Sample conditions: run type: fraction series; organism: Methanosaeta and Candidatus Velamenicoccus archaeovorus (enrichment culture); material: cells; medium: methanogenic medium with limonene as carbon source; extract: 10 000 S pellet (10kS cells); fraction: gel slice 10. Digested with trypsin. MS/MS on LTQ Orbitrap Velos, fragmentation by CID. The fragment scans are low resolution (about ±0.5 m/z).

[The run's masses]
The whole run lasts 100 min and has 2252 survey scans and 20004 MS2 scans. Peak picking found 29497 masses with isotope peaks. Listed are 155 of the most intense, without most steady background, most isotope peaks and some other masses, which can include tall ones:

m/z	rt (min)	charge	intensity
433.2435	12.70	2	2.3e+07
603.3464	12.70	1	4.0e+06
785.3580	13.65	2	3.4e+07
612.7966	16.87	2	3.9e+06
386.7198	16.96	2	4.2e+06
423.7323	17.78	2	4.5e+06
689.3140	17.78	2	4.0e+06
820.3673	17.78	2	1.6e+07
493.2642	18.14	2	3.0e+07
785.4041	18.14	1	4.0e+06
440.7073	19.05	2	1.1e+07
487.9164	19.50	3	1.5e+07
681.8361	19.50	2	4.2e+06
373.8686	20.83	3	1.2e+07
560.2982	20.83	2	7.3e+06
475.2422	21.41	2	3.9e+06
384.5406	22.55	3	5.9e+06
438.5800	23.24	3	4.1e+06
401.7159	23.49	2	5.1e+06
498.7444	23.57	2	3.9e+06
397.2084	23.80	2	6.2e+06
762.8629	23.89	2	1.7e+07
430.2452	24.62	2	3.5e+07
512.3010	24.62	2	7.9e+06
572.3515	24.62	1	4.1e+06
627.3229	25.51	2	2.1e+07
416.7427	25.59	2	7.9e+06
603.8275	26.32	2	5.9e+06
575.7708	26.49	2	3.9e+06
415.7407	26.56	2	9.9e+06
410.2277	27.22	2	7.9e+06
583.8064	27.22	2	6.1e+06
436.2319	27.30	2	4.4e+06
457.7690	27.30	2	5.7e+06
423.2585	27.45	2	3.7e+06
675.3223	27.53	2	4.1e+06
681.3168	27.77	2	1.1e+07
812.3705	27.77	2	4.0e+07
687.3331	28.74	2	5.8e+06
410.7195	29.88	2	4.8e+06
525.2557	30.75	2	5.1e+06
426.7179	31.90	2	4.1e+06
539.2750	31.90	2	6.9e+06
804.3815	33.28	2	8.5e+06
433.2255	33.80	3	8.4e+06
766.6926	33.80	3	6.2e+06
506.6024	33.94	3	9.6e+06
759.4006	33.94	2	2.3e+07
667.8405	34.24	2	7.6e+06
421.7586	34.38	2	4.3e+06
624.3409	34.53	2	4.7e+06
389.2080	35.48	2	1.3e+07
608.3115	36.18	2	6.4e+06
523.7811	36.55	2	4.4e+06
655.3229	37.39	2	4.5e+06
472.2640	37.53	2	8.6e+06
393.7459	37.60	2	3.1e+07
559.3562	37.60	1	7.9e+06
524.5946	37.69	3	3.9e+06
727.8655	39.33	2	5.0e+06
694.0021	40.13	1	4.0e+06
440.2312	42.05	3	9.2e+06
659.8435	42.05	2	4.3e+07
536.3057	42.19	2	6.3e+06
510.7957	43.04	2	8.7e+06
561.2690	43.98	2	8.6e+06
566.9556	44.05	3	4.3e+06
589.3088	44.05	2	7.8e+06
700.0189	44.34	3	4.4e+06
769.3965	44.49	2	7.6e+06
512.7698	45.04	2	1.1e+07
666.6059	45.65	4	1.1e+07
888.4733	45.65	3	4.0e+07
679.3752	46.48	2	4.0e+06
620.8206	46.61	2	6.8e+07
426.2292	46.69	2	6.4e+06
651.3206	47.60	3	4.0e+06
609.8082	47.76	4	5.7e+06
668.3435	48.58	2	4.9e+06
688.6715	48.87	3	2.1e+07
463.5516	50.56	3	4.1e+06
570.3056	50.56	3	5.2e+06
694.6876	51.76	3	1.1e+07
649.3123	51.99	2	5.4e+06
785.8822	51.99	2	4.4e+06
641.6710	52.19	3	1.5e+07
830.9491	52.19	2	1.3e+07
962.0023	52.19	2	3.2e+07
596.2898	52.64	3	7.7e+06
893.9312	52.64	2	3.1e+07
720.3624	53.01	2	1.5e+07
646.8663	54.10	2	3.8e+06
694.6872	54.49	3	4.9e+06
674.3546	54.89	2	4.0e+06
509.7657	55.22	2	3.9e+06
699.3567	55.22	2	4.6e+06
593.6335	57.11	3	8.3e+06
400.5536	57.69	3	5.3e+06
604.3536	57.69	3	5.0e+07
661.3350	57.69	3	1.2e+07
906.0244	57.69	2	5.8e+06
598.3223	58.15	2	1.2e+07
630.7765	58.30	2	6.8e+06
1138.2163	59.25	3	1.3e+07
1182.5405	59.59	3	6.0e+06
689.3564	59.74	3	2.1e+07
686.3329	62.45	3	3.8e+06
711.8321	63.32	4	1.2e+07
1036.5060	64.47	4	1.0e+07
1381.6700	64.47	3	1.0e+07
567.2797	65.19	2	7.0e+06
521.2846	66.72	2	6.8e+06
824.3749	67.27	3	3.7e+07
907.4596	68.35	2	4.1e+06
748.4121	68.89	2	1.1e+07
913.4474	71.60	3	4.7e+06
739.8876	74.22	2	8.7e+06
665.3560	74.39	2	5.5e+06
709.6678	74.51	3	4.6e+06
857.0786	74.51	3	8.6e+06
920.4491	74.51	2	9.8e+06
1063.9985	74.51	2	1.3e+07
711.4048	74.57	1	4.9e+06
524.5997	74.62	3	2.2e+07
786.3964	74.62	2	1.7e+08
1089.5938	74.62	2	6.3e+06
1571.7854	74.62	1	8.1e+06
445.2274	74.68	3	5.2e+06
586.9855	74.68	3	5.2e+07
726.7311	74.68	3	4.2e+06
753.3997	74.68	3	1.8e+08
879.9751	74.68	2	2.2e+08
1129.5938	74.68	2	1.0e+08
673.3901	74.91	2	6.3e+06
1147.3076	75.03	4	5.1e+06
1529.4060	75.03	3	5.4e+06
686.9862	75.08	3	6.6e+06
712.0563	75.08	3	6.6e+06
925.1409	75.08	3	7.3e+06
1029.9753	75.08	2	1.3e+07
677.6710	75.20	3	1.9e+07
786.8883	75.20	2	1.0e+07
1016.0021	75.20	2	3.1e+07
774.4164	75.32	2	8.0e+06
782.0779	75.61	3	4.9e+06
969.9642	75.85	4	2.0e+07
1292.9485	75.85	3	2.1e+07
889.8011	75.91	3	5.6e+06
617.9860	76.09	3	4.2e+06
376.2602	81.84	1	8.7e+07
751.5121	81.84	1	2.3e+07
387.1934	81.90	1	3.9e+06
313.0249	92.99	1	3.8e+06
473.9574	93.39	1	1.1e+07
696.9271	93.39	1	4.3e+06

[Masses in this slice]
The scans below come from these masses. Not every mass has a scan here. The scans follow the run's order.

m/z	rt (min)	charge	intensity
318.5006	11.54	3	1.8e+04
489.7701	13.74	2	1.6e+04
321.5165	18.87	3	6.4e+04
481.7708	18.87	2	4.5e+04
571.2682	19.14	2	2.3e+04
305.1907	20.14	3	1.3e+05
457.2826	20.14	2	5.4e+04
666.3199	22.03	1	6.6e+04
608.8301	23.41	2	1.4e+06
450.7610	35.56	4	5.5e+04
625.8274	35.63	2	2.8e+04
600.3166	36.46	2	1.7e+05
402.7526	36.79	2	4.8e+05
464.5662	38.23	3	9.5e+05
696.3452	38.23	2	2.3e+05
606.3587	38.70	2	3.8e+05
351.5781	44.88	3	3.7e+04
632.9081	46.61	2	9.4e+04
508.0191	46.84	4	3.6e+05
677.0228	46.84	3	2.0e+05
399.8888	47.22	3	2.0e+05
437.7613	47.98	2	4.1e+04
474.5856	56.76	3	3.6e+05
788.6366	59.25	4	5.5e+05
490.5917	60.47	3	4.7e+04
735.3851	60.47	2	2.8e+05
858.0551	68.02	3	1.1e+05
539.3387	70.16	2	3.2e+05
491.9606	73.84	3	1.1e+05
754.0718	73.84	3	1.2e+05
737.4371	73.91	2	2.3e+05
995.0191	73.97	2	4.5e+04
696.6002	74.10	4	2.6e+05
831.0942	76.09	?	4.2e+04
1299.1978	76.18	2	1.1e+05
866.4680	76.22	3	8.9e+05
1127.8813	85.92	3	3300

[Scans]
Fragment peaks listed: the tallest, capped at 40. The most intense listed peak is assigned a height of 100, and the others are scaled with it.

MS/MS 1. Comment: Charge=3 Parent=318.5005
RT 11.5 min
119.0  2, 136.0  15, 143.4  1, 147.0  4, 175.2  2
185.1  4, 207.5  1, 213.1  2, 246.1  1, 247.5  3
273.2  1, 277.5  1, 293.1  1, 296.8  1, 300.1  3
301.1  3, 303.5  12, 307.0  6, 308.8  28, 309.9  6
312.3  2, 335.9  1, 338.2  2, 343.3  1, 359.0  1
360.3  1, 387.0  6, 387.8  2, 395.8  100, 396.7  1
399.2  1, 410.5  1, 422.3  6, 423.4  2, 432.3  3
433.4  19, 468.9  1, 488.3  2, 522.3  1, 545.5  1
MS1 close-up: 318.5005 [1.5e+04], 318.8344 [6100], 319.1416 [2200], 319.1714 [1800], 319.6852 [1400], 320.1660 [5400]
Annotation:
303.5: y(2)
432.3: y(3)
308.8: y(5)^2+
395.8: y(6)^2+
136.0: immonium Y
Sequences that fit:
1. YC(pam)AIEKR, probability 99%

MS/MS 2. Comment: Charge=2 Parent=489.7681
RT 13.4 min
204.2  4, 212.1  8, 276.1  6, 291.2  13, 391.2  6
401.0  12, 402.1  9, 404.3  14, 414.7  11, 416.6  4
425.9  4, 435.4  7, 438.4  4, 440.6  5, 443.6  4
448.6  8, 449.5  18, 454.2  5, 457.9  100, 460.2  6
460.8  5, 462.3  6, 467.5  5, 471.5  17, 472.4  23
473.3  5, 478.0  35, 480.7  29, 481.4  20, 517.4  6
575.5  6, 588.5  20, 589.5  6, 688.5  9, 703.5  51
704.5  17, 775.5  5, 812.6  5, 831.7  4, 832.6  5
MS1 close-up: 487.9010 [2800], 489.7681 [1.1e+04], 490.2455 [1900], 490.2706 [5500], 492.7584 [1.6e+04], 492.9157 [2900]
Annotation:
204.2: y(2)
291.2: y(3)
404.3: y(4)
517.4: y(5)
588.5: y(6)
703.5: y(7)
831.7: y(8)
276.1: b(2)
391.2: b(3)
462.3: b(4)
575.5: b(5)
688.5: b(6)
775.5: b(7)
832.6: b(8)
480.7: p-H2O^2+
589.5: y(6) 13C
704.5: y(7) 13C
Sequences that fit:
1. M(ox)KDALLSGK, probability 99%

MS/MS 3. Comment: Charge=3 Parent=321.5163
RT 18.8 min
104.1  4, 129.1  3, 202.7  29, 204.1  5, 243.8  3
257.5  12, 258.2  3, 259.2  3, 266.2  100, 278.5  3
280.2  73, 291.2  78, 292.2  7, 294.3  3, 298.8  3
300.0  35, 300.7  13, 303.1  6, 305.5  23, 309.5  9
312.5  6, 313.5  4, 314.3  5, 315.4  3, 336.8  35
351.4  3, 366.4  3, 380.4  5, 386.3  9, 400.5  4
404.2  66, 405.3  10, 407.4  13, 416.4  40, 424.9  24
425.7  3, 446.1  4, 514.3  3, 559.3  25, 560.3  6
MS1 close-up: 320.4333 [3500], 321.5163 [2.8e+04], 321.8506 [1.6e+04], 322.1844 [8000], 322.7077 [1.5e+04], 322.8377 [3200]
Compared with scan 2, this peptide measures about 15.99 Da lighter. Recurring here: that scan's y(2), y(3) and y(4). Moved by the same mass: that scan's b(4) to 446.1, b(5) to 559.3.
Annotation:
204.1: y(2)
291.2: y(3)
404.2: y(4)
202.7: y(4)^2+
259.2: y(5)^2+
416.4: y(8)^2+
446.1: b(4)
559.3: b(5)
280.2: b(5)^2+
336.8: b(6)^2+
380.4: b(7)^2+
129.1: y(1)-H2O
386.3: y(4)-H2O
407.4: y(8)-H2O^2+
405.3: y(4) 13C
560.3: b(5) 13C
Sequences that fit:
1. MKDALLSGK, probability 99%

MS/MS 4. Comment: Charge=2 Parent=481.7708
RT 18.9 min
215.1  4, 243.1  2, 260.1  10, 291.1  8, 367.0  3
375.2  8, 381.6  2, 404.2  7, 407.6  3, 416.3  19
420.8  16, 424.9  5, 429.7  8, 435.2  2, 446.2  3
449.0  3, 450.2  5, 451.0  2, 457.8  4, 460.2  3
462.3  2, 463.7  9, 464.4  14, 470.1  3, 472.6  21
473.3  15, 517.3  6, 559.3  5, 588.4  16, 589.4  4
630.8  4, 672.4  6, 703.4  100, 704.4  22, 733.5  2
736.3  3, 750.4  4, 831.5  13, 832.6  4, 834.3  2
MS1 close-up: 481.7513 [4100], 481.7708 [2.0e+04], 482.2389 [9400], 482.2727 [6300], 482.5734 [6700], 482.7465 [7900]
Same neutral mass as scan 3, in a different charge state and at about the same time. Recurring here: scan 3's b(4), b(5), y(3), y(4) and y(8)^2+.
Annotation:
291.1: y(3)
404.2: y(4)
517.3: y(5)
588.4: y(6)
703.4: y(7)
831.5: y(8)
416.3: y(8)^2+
260.1: b(2)
375.2: b(3)
446.2: b(4)
559.3: b(5)
672.4: b(6)
243.1: b(2)-NH3
472.6: p-H2O^2+
589.4: y(6) 13C
704.4: y(7) 13C
832.6: y(8) 13C
Sequences that fit:
1. MKDALLSGK, probability 99%

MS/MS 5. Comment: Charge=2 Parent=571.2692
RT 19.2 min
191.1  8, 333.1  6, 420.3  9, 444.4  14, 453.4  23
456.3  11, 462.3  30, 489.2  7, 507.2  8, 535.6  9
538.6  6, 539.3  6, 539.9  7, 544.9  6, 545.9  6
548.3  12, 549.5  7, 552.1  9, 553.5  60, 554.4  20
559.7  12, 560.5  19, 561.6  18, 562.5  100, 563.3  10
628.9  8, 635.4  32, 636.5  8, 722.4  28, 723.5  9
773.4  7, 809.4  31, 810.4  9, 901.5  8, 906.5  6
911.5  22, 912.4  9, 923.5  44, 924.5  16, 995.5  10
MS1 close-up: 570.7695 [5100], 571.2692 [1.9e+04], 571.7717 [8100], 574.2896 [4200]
Annotation:
548.3: y(4)
635.4: y(5)
722.4: y(6)
809.4: y(7)
923.5: y(8)
462.3: y(8)^2+
333.1: b(3)
420.3: b(4)
507.2: b(5)
995.5: b(9)
906.5: y(8)-NH3
453.4: y(8)-H2O^2+
489.2: b(5)-H2O
191.1: a(2)
562.5: p-H2O^2+
636.5: y(5) 13C
723.5: y(6) 13C
810.4: y(7) 13C
924.5: y(8) 13C
Sequences that fit:
1. AFNSSSC(pam)NIK, probability 99%

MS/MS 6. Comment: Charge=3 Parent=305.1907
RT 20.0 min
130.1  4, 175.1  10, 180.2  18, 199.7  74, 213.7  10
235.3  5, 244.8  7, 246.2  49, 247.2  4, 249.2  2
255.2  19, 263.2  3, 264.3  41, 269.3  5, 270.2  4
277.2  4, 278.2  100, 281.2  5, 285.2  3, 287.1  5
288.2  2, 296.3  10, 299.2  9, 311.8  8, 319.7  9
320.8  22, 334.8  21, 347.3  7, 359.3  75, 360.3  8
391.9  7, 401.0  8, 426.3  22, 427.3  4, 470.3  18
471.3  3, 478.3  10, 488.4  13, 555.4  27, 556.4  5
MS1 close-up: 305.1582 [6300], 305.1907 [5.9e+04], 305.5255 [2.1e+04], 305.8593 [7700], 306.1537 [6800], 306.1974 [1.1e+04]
Annotation:
175.1: y(1)
246.2: y(2)
359.3: y(3)
180.2: y(3)^2+
488.4: y(4)
244.8: y(4)^2+
401.0: y(7)^2+
426.3: b(4)
213.7: b(4)^2+
555.4: b(5)
278.2: b(5)^2+
334.8: b(6)^2+
470.3: y(4)-H2O
360.3: y(3) 13C
427.3: b(4) 13C
556.4: b(5) 13C
Sequences that fit:
1. LRGVEIAR, probability 99%

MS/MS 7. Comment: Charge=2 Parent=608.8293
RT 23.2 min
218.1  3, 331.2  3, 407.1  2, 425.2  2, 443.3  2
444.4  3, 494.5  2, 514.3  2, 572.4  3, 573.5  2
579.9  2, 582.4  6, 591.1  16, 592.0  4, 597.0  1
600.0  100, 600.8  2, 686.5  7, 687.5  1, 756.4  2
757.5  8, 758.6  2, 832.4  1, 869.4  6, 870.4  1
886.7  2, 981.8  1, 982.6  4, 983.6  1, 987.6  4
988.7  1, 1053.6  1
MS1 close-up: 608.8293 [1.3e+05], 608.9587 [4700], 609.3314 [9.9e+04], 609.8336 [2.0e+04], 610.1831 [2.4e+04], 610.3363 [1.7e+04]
Annotation:
218.1: y(2)
444.4: y(4)
572.4: y(5)
686.5: y(6)
757.5: y(7)
987.6: y(9)
443.3: b(4)-NH3
756.4: b(7)-NH3
982.6: b(9)-NH3
600.0: p-H2O^2+
687.5: y(6) 13C
758.6: y(7) 13C
983.6: b(9)-NH3 13C
988.7: y(9) 13C
Sequences that fit:
1. QTTEANQLIAK, probability 99%

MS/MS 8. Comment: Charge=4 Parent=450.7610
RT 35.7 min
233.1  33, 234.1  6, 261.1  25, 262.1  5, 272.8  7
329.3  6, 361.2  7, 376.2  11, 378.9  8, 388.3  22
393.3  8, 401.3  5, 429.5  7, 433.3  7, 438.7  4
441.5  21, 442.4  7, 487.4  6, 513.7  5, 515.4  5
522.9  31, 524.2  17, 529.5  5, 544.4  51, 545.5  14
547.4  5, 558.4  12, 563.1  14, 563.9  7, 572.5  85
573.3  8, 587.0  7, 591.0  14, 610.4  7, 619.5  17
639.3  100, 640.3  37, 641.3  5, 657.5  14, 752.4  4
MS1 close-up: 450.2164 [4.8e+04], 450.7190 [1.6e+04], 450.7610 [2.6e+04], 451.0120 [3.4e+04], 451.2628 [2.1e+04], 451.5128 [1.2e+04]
Annotation: no assignments
Sequences that fit: not identified

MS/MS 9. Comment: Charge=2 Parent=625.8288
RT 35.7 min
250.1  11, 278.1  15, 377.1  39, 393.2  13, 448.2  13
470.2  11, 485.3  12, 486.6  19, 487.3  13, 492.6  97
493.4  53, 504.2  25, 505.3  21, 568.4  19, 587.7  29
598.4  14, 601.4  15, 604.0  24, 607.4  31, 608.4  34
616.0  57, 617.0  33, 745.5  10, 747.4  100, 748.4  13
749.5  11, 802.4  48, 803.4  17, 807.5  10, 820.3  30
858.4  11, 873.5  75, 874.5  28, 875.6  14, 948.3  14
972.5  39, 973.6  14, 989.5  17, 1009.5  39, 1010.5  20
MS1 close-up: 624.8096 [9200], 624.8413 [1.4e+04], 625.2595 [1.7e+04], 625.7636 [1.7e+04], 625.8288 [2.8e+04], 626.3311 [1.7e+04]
Annotation:
393.2: y(3)
747.4: y(7)
989.5: y(9)
504.2: b(4)
601.4: b(5)
972.5: y(9)-NH3
487.3: b(4)-NH3
858.4: b(8) or y(8)-NH3
748.4: y(7) 13C
973.6: y(9)-NH3 13C
Sequences that fit:
1. FNNQPSAVVFK, probability 99%

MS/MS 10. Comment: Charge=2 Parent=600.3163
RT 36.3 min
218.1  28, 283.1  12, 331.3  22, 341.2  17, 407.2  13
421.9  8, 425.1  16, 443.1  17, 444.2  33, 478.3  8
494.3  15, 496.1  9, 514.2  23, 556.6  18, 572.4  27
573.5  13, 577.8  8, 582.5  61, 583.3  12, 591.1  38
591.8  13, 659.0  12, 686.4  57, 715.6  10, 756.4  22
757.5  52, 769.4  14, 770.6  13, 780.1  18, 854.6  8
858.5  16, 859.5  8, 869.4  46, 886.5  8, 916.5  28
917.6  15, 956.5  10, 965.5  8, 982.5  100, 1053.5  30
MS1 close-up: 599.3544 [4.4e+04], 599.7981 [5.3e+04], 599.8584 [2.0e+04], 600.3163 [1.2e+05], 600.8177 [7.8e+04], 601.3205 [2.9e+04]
Relative to scan 7, this peptide measures about 17.03 Da lighter. The peaks in common include that scan's y(2), y(5), y(6) and y(7).
Annotation:
218.1: y(2)
331.3: y(3)
572.4: y(5)
686.4: y(6)
757.5: y(7)
886.5: y(8)
494.3: y(9)^2+
443.1: b(4)
514.2: b(5)
756.4: b(7)
869.4: b(8)
982.5: b(9)
1053.5: b(10)
425.1: b(4)-H2O
965.5: b(9)-NH3
444.2: y(4) or y(8)^2+
591.1: p-H2O^2+
573.5: y(5) 13C
Sequences that fit:
1. (pyro)-QTTEANQLIAK, probability 99%

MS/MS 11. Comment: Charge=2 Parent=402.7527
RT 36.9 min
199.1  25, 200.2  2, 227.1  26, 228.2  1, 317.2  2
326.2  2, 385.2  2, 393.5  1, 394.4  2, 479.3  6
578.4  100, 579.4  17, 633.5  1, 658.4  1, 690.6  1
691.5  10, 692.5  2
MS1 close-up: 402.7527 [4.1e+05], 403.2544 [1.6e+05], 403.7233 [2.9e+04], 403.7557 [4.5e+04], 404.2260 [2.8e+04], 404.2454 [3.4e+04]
Annotation:
479.3: y(4)
578.4: y(5)
691.5: y(6)
227.1: b(2)
658.4: b(6)
199.1: a(2)
579.4: y(5) 13C
692.5: y(6) 13C
Sequences that fit:
1. ILVNFAK, probability 99%

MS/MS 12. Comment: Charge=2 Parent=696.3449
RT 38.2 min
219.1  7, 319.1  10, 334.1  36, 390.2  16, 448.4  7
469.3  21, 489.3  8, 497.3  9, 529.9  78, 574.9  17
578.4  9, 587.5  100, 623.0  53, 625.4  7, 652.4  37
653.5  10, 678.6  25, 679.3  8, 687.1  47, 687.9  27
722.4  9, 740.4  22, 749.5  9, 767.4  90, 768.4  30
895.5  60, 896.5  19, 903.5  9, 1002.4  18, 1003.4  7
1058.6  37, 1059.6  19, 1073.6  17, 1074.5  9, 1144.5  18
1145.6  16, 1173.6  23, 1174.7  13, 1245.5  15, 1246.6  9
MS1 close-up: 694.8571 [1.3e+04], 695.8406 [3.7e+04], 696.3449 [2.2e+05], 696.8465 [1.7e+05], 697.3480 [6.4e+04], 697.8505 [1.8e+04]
Annotation:
319.1: y(3)
390.2: y(4)
489.3: y(5)
652.4: y(6)
767.4: y(7)
895.5: y(8)
448.4: y(8)^2+
1058.6: y(9)
529.9: y(9)^2+
1173.6: y(10)
587.5: y(10)^2+
623.0: y(11)^2+
219.1: b(2)
334.1: b(3)
497.3: b(4)
625.4: b(5)
740.4: b(6)
903.5: b(7)
1002.4: b(8)
1073.6: b(9)
1144.5: b(10)
1245.5: b(11)
578.4: y(10)-H2O^2+
722.4: b(6)-H2O
687.1: p-H2O^2+
653.5: y(6) 13C
768.4: y(7) 13C
896.5: y(8) 13C
1003.4: b(8) 13C
1059.6: y(9) 13C
1074.5: b(9) 13C
1145.6: b(10) 13C
1174.7: y(10) 13C
1246.6: b(11) 13C
Sequences that fit:
1. FADYKDYVAATK, probability 99%

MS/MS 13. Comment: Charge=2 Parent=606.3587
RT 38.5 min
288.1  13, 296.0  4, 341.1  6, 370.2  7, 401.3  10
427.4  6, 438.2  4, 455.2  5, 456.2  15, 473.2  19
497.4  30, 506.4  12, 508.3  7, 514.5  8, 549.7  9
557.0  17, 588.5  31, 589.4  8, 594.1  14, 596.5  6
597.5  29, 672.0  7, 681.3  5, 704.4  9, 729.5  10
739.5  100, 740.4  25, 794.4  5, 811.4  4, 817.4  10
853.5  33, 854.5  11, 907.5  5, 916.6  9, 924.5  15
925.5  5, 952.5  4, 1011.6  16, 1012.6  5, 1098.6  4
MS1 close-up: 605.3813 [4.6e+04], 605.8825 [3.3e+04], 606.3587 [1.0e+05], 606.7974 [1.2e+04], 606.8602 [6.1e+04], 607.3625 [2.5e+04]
Annotation:
401.3: y(3)
514.5: y(4)
739.5: y(6)
370.2: y(6)^2+
853.5: y(7)
427.4: y(7)^2+
1011.6: y(9)
506.4: y(9)^2+
1098.6: y(10)
549.7: y(10)^2+
473.2: b(5)
811.4: b(8)
497.4: y(9)-H2O^2+
341.1: b(4)-H2O
455.2: b(5)-H2O
456.2: b(5)-NH3
681.3: b(7)-NH3
794.4: b(8)-NH3
288.1: b(3) or y(2)
924.5: y(8) or b(9)
597.5: p-H2O^2+
740.4: y(6) 13C
854.5: y(7) 13C
1012.6: y(9) 13C
Sequences that fit:
1. ISSANPQLILR, probability 99%

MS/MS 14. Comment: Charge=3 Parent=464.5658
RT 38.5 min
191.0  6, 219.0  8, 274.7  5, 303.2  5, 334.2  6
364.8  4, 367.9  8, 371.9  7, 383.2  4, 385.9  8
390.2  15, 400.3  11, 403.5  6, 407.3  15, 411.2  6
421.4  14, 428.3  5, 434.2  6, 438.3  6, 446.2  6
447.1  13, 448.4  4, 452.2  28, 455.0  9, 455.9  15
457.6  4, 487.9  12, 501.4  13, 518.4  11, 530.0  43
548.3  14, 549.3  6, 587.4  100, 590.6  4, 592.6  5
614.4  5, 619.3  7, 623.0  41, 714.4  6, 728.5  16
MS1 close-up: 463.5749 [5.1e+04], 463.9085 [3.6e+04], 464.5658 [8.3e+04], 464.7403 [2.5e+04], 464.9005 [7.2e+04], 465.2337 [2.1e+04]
The same neutral mass as scan 12, at another charge and at about the same time. Shared peaks include that scan's b(2), b(3), y(4), y(8)^2+, y(9)^2+, y(10)^2+ and y(11)^2+.
Annotation:
390.2: y(4)
448.4: y(8)^2+
530.0: y(9)^2+
587.4: y(10)^2+
623.0: y(11)^2+
219.0: b(2)
334.2: b(3)
452.2: b(7)^2+
191.0: a(2)
Sequences that fit:
1. FADYKDYVAATK, probability 99%

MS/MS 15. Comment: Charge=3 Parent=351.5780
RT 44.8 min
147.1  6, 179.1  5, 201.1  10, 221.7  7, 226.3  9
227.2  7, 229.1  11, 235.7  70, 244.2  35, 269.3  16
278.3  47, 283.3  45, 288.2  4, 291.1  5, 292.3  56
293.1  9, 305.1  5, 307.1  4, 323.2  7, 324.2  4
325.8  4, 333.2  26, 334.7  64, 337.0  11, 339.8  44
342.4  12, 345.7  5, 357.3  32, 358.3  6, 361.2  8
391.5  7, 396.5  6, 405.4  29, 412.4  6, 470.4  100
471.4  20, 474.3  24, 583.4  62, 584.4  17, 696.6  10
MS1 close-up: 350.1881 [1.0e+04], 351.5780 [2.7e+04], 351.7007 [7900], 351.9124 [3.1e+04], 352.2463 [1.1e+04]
Annotation:
147.1: y(1)
244.2: y(2)
357.3: y(3)
179.1: y(3)^2+
696.6: b(6)
405.4: b(7)^2+
339.8: b(6)-H2O^2+
235.7: y(4)^2+ or b(4)^2+
292.3: y(5)^2+ or b(5)^2+
583.4: y(5) or b(5)
358.3: y(3) 13C
Sequences that fit:
1. LRVTLLLPK, probability 85%
2. anything else, probability 15%

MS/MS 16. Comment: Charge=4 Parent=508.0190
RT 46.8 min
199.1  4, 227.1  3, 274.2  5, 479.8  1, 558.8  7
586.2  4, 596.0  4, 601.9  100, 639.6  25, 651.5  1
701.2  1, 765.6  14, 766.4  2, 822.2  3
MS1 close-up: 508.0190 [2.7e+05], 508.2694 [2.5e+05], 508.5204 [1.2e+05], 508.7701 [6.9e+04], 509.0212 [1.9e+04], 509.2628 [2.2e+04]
Annotation:
274.2: y(2)
558.8: y(14)^3+
601.9: y(15)^3+
639.6: y(16)^3+
227.1: b(2)
586.2: b(15)^3+
199.1: a(2)
Sequences that fit:
1. ILEESRQEVEKLGEDVR, probability 90%

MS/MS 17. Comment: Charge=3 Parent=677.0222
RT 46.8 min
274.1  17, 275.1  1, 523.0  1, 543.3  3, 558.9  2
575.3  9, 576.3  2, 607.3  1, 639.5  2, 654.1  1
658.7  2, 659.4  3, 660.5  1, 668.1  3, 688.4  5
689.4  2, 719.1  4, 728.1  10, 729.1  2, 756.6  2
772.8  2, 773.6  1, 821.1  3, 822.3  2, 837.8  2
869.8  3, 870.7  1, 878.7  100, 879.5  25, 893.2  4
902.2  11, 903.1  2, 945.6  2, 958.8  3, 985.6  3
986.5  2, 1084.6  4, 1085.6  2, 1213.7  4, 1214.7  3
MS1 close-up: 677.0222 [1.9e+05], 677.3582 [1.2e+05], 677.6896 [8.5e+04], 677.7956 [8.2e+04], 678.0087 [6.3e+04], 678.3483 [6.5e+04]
Annotation:
274.1: y(2)
575.3: y(5)
688.4: y(6)
945.6: y(8)
772.8: y(13)^2+
837.8: y(14)^2+
902.2: y(15)^2+
958.8: y(16)^2+
639.5: y(16)^3+
985.6: b(8)
1084.6: b(9)
543.3: b(9)^2+
1213.7: b(10)
728.1: b(12)^2+
821.1: b(14)^2+
878.7: b(15)^2+
893.2: y(15)-H2O^2+
719.1: b(12)-H2O^2+
576.3: y(5) 13C
689.4: y(6) 13C
986.5: b(8) 13C
1085.6: b(9) 13C
1214.7: b(10) 13C
Sequences that fit:
1. ILEESRQEVEKLGEDVR, probability 99%

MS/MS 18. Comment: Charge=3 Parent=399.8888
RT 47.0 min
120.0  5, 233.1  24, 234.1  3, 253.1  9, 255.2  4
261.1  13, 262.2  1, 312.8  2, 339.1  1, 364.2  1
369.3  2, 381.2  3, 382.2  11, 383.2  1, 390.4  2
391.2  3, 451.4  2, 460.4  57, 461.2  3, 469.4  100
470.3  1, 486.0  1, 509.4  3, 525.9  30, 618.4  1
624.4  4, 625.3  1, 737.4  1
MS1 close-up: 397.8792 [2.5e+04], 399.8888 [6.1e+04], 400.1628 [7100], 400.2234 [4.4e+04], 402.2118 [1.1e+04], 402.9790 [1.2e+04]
Annotation:
509.4: y(4)
255.2: y(4)^2+
624.4: y(5)
312.8: y(5)^2+
737.4: y(6)
369.3: y(6)^2+
469.4: y(8)^2+
525.9: y(9)^2+
261.1: b(2)
390.4: b(3)
460.4: y(8)-H2O^2+
233.1: a(2)
625.3: y(5) 13C
Sequences that fit:
1. FLEAIDSFKK, probability 99%

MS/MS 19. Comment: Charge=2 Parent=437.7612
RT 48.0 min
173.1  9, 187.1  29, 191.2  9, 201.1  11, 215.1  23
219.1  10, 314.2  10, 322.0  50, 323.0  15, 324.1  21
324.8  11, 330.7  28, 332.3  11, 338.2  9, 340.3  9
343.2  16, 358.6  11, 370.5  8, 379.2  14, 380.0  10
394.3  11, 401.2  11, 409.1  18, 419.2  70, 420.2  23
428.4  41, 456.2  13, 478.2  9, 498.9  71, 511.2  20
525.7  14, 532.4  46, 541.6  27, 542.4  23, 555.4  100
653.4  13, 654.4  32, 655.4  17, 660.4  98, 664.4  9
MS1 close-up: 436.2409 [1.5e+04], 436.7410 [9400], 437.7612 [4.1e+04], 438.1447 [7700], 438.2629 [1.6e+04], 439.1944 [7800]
Annotation:
322.0: y(2)
419.2: y(3)
532.4: y(4)
660.4: y(5)
330.7: y(5)^2+
215.1: b(2)
343.2: b(3)
456.2: b(4)
401.2: y(3)-H2O
187.1: a(2)
428.4: p-H2O^2+
420.2: y(3) 13C
Sequences that fit:
1. ITQLPFR, probability 70%
2. anything else, probability 30%

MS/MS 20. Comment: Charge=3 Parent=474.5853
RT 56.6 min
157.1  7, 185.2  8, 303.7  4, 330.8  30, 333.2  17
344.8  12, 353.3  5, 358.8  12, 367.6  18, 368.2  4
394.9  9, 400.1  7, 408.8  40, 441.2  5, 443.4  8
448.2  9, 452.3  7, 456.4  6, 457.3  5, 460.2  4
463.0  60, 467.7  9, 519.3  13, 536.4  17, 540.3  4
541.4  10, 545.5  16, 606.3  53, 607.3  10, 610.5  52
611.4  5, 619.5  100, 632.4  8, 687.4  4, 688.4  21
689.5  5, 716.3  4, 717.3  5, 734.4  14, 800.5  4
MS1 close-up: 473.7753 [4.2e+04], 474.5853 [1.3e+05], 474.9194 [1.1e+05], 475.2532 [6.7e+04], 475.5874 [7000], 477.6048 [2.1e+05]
Annotation:
333.2: y(2)
448.2: y(3)
519.3: y(4)
606.3: y(5)
303.7: y(5)^2+
734.4: y(6)
367.6: y(6)^2+
441.2: y(7)^2+
619.5: y(10)^2+
185.2: b(2)
541.4: b(5)
688.4: b(6)
344.8: b(6)^2+
408.8: b(7)^2+
452.3: b(8)^2+
545.5: b(10)^2+
717.3: y(6)-NH3
358.8: y(6)-H2O^2+
610.5: y(10)-H2O^2+
443.4: b(8)-H2O^2+
536.4: b(10)-H2O^2+
607.3: y(5) 13C
689.5: b(6) 13C
Sequences that fit:
1. AIKDLFQSADWK, probability 99%

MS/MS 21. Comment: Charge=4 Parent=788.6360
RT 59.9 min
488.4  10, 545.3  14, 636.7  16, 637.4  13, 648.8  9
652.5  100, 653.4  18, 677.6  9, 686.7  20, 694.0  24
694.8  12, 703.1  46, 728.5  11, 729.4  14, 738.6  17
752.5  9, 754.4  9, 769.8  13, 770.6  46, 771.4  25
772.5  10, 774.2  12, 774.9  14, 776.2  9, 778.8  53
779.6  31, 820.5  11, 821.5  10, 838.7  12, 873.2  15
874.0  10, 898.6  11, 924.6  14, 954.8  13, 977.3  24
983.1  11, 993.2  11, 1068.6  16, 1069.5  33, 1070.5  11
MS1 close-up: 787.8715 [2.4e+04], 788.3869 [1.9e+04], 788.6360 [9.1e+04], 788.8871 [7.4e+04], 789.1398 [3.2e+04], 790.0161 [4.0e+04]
Annotation: no assignments
Sequences that fit: not identified

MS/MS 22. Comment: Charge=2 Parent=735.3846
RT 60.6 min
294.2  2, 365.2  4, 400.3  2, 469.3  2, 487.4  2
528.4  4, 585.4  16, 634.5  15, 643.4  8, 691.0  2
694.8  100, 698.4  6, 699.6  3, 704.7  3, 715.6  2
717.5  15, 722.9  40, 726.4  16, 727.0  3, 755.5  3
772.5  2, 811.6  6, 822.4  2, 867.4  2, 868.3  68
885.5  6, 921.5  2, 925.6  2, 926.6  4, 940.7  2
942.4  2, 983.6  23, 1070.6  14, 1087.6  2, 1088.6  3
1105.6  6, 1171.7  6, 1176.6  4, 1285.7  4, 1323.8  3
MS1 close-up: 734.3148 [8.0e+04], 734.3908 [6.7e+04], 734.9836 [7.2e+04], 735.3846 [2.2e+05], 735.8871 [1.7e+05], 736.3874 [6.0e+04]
Annotation:
294.2: y(2)
365.2: y(3)
528.4: y(4)
585.4: y(5)
698.4: y(6)
811.6: y(7)
926.6: y(8)
983.6: y(9)
1070.6: y(10)
1171.7: y(11)
1285.7: y(12)
643.4: y(12)^2+
400.3: b(4)
487.4: b(5)
772.5: b(8)
885.5: b(9)
1105.6: b(11)
1176.6: b(12)
1323.8: b(13)
634.5: y(12)-H2O^2+
691.0: y(13)-H2O^2+
469.3: b(5)-H2O
755.5: b(8)-NH3
867.4: b(9)-H2O
925.6: b(10)-NH3
1087.6: b(11)-H2O
1088.6: b(11)-NH3
726.4: p-H2O^2+
Sequences that fit:
1. ALNTSGDLLGYAFK, probability 99%

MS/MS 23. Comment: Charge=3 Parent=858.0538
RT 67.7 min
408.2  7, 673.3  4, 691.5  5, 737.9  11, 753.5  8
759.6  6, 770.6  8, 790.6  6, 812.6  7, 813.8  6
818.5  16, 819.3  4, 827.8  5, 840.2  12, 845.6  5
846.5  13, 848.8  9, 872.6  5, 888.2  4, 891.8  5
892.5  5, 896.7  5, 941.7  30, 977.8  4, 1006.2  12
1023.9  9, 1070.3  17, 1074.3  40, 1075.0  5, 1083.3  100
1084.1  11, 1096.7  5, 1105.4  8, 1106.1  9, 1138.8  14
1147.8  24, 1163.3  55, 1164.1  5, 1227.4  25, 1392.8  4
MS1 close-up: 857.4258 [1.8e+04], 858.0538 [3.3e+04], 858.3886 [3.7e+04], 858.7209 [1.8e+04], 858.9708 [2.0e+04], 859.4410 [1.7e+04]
Annotation:
691.5: y(6)
790.6: y(7)
896.7: y(15)^2+
977.8: y(16)^2+
1083.3: y(18)^2+
1147.8: y(19)^2+
408.2: b(3)
1392.8: b(11)
891.8: b(14)^2+
941.7: b(15)^2+
1006.2: b(16)^2+
1070.3: b(17)^2+
1105.4: b(18)^2+
1163.3: b(19)^2+
1227.4: b(20)^2+
818.5: b(20)^3+
673.3: y(6)-H2O
1074.3: y(18)-H2O^2+
1138.8: y(19)-H2O^2+
1096.7: b(18)-H2O^2+
770.6: b(12)^2+ or y(13)-H2O^2+
Sequences that fit:
1. DYEPLYHPDYVFDQVEQADKT, probability 99%

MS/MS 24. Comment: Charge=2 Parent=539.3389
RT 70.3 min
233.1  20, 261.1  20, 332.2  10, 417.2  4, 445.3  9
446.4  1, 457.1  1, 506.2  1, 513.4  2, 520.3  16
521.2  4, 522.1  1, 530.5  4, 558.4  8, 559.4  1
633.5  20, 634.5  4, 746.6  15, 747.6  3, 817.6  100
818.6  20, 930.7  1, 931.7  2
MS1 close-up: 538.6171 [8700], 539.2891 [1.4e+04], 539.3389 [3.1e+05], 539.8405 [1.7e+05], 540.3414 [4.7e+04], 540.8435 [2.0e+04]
Annotation:
520.3: y(4)
633.5: y(5)
746.6: y(6)
817.6: y(7)
332.2: b(3)
445.3: b(4)
558.4: b(5)
818.6: b(7)
931.7: b(8)
233.1: a(2)
417.2: a(4)
261.1: b(2) or y(4)^2+
446.4: b(4) 13C
521.2: y(4) 13C
559.4: b(5) 13C
634.5: y(5) 13C
747.6: y(6) 13C
Sequences that fit:
1. FIALLPYLK, probability 99%

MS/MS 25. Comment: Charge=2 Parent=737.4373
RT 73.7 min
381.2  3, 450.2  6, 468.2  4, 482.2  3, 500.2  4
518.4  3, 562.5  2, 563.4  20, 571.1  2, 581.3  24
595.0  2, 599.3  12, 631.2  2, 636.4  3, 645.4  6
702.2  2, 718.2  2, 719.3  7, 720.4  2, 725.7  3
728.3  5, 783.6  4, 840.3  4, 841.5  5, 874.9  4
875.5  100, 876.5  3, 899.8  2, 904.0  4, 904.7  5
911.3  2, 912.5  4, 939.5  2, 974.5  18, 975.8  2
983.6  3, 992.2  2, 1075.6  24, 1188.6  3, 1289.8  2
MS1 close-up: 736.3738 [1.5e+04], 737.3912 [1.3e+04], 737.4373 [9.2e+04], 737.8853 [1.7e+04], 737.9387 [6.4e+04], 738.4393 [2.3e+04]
Annotation:
518.4: y(6)
875.5: y(9)
974.5: y(10)
1075.6: y(11)
1188.6: y(12)
595.0: y(12)^2+
1289.8: y(13)
645.4: y(13)^2+
599.3: b(6)
381.2: b(4)-H2O
482.2: b(5)-H2O
581.3: b(6)-H2O
876.5: y(9) 13C
Sequences that fit:
1. AITITVPFLSAVGGK, probability 99%

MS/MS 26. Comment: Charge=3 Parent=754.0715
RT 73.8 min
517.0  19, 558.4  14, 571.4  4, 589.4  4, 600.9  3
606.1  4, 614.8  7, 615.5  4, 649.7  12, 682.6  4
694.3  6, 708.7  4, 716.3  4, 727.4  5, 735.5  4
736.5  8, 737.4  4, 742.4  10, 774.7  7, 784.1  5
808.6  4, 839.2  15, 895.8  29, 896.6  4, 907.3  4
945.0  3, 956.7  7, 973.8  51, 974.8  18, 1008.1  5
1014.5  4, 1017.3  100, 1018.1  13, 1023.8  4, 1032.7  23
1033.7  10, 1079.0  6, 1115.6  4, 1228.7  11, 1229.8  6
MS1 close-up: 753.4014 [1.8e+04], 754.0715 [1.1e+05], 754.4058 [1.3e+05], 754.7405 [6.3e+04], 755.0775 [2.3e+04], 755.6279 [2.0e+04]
Annotation:
694.3: y(6)
1032.7: y(10)
517.0: y(10)^2+
774.7: y(14)^2+
839.2: y(15)^2+
895.8: y(16)^2+
945.0: y(17)^2+
973.8: y(18)^2+
649.7: y(18)^3+
1017.3: y(19)^2+
1115.6: b(10)
558.4: b(10)^2+
1228.7: b(11)
614.8: b(11)^2+
727.4: b(14)^2+
784.1: b(15)^2+
907.3: b(17)^2+
956.7: b(18)^2+
1033.7: y(10) 13C
1229.8: b(11) 13C
Sequences that fit:
1. NLSGVIEMDRLPGAIFVVDSK, probability 99%

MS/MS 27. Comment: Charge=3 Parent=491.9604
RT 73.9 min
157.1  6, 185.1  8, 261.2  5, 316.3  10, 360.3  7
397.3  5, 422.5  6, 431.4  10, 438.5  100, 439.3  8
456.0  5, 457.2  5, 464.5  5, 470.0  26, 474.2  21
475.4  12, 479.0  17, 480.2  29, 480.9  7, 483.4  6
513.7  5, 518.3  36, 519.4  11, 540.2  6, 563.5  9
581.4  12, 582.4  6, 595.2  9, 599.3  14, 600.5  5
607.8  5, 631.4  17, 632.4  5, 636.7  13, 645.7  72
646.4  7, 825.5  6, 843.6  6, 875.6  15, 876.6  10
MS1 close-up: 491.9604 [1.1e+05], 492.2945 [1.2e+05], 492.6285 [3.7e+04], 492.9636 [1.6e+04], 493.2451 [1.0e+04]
Same neutral mass as scan 25, in a different charge state and at about the same time. The peaks in common include scan 25's b(6), y(6), y(9), y(12)^2+ and y(13)^2+.
Annotation:
261.2: y(3)
360.3: y(4)
431.4: y(5)
518.3: y(6)
631.4: y(7)
316.3: y(7)^2+
875.6: y(9)
438.5: y(9)^2+
595.2: y(12)^2+
645.7: y(13)^2+
185.1: b(2)
599.3: b(6)
843.6: b(8)
422.5: b(8)^2+
581.4: b(6)-H2O
825.5: b(8)-H2O
470.0: b(9)-H2O^2+
157.1: a(2)
479.0: b(9)^2+ or y(10)-H2O^2+
519.4: y(6) 13C
582.4: b(6)-H2O 13C
600.5: b(6) 13C
632.4: y(7) 13C
876.6: y(9) 13C
Sequences that fit:
1. AITITVPFLSAVGGK, probability 99%

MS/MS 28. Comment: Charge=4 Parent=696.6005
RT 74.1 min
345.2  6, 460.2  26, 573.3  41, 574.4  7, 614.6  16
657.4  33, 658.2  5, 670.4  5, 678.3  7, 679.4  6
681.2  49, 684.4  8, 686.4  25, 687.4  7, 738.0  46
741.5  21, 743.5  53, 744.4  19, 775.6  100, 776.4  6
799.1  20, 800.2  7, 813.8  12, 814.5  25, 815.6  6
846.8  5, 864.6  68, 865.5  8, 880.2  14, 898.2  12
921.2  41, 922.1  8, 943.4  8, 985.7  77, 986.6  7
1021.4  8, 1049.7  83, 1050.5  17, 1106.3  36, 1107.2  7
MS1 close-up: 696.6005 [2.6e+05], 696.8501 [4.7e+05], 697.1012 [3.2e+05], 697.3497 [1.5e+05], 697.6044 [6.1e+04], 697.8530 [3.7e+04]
Annotation:
345.2: y(3)
460.2: y(4)
573.3: y(5)
686.4: y(6)
743.5: y(7)
814.5: y(8)
943.4: y(9)
741.5: b(13)^2+
799.1: b(14)^2+
864.6: b(15)^2+
921.2: b(16)^2+
614.6: b(16)^3+
985.7: b(17)^2+
657.4: b(17)^3+
681.2: b(18)^3+
1049.7: b(19)^2+
1106.3: b(20)^2+
738.0: b(20)^3+
813.8: b(22)^3+
574.4: y(5) 13C
687.4: y(6) 13C
744.4: y(7) 13C
815.6: y(8) 13C
Sequences that fit:
1. KNIGYDVSDDKFVDMLEAGIIDPTK, probability 99%

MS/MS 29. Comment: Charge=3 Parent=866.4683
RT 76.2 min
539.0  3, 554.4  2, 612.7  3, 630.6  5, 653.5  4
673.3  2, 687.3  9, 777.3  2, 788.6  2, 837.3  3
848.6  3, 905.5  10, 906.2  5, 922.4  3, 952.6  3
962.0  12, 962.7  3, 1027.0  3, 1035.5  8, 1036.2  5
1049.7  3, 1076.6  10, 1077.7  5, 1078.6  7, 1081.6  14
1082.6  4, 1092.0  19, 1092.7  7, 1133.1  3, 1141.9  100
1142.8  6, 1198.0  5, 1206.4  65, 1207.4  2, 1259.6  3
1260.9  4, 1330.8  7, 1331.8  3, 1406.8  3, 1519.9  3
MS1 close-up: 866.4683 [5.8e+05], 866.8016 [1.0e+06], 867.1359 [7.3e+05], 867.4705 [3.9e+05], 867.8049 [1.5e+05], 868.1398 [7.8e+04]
Annotation:
788.6: y(7)
554.4: b(5)
653.5: b(6)
952.6: b(9)
1081.6: b(10)
1406.8: b(13)
905.5: b(17)^2+
962.0: b(18)^2+
1035.5: b(19)^2+
1092.0: b(20)^2+
1141.9: b(21)^2+
1206.4: b(22)^2+
630.6: b(12)-H2O^2+
1082.6: b(10) 13C
Sequences that fit:
1. IVDILVNNAEPVEFGQALFLVEPA, probability 90%

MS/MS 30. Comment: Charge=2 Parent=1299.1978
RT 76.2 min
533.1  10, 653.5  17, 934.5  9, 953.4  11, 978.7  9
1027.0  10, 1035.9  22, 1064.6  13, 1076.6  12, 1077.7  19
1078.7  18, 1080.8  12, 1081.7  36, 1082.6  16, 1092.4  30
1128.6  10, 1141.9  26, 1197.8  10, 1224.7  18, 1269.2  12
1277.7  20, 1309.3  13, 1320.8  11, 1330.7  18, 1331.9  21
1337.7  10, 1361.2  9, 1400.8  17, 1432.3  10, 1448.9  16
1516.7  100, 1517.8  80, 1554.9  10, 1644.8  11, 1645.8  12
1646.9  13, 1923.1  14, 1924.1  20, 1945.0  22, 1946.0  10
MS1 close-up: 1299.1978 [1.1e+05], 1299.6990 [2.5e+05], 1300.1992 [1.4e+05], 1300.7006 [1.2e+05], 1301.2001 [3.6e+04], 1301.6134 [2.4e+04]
Annotation:
1320.8: y(12)
1516.7: y(14)
1645.8: y(15)
1945.0: y(18)
653.5: b(6)
1081.7: b(10)
1277.7: b(12)
1923.1: b(18)
934.5: b(9)-H2O
1064.6: b(10)-NH3
1082.6: b(10) 13C
1517.8: y(14) 13C
1646.9: y(15) 13C
1924.1: b(18) 13C
1946.0: y(18) 13C
Sequences that fit:
1. IVDILVNNAEPVEFGQALFLVEPA, probability 60%
2. anything else, probability 40%

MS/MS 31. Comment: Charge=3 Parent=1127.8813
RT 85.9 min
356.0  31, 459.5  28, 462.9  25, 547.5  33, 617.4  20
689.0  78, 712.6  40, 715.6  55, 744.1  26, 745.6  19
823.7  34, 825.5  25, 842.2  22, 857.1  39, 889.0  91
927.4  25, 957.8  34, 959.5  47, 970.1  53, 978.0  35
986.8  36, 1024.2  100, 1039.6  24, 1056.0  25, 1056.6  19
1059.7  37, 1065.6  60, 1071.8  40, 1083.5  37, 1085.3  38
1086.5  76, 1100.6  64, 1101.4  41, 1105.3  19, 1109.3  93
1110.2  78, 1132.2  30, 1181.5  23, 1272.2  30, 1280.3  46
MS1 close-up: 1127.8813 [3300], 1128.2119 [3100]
Annotation: no assignments
Sequences that fit: none found

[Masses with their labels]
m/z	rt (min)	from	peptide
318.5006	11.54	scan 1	YC(pam)AIEKR
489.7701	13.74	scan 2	M(ox)KDALLSGK
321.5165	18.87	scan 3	MKDALLSGK
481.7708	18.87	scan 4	MKDALLSGK
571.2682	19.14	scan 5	AFNSSSC(pam)NIK
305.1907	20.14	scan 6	LRGVEIAR
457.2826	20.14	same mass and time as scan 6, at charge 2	LRGVEIAR
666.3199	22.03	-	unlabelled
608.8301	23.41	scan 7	QTTEANQLIAK
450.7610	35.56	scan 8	unlabelled
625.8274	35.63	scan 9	FNNQPSAVVFK
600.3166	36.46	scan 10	(pyro)-QTTEANQLIAK
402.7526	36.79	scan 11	ILVNFAK
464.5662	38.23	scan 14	FADYKDYVAATK
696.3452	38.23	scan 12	FADYKDYVAATK
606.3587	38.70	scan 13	ISSANPQLILR
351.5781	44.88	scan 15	LRVTLLLPK
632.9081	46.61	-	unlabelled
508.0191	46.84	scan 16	ILEESRQEVEKLGEDVR
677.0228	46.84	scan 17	ILEESRQEVEKLGEDVR
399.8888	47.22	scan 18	FLEAIDSFKK
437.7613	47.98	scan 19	ITQLPFR (uncertain)
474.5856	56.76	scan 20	AIKDLFQSADWK
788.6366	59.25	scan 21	unlabelled
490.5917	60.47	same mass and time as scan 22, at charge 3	ALNTSGDLLGYAFK
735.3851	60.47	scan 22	ALNTSGDLLGYAFK
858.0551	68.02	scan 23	DYEPLYHPDYVFDQVEQADKT
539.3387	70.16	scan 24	FIALLPYLK
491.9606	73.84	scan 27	AITITVPFLSAVGGK
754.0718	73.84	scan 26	NLSGVIEMDRLPGAIFVVDSK
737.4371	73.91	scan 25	AITITVPFLSAVGGK
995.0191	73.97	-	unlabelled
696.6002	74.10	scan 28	KNIGYDVSDDKFVDMLEAGIIDPTK
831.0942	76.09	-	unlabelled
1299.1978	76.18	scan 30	IVDILVNNAEPVEFGQALFLVEPA (uncertain)
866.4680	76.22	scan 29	IVDILVNNAEPVEFGQALFLVEPA
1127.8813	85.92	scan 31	unlabelled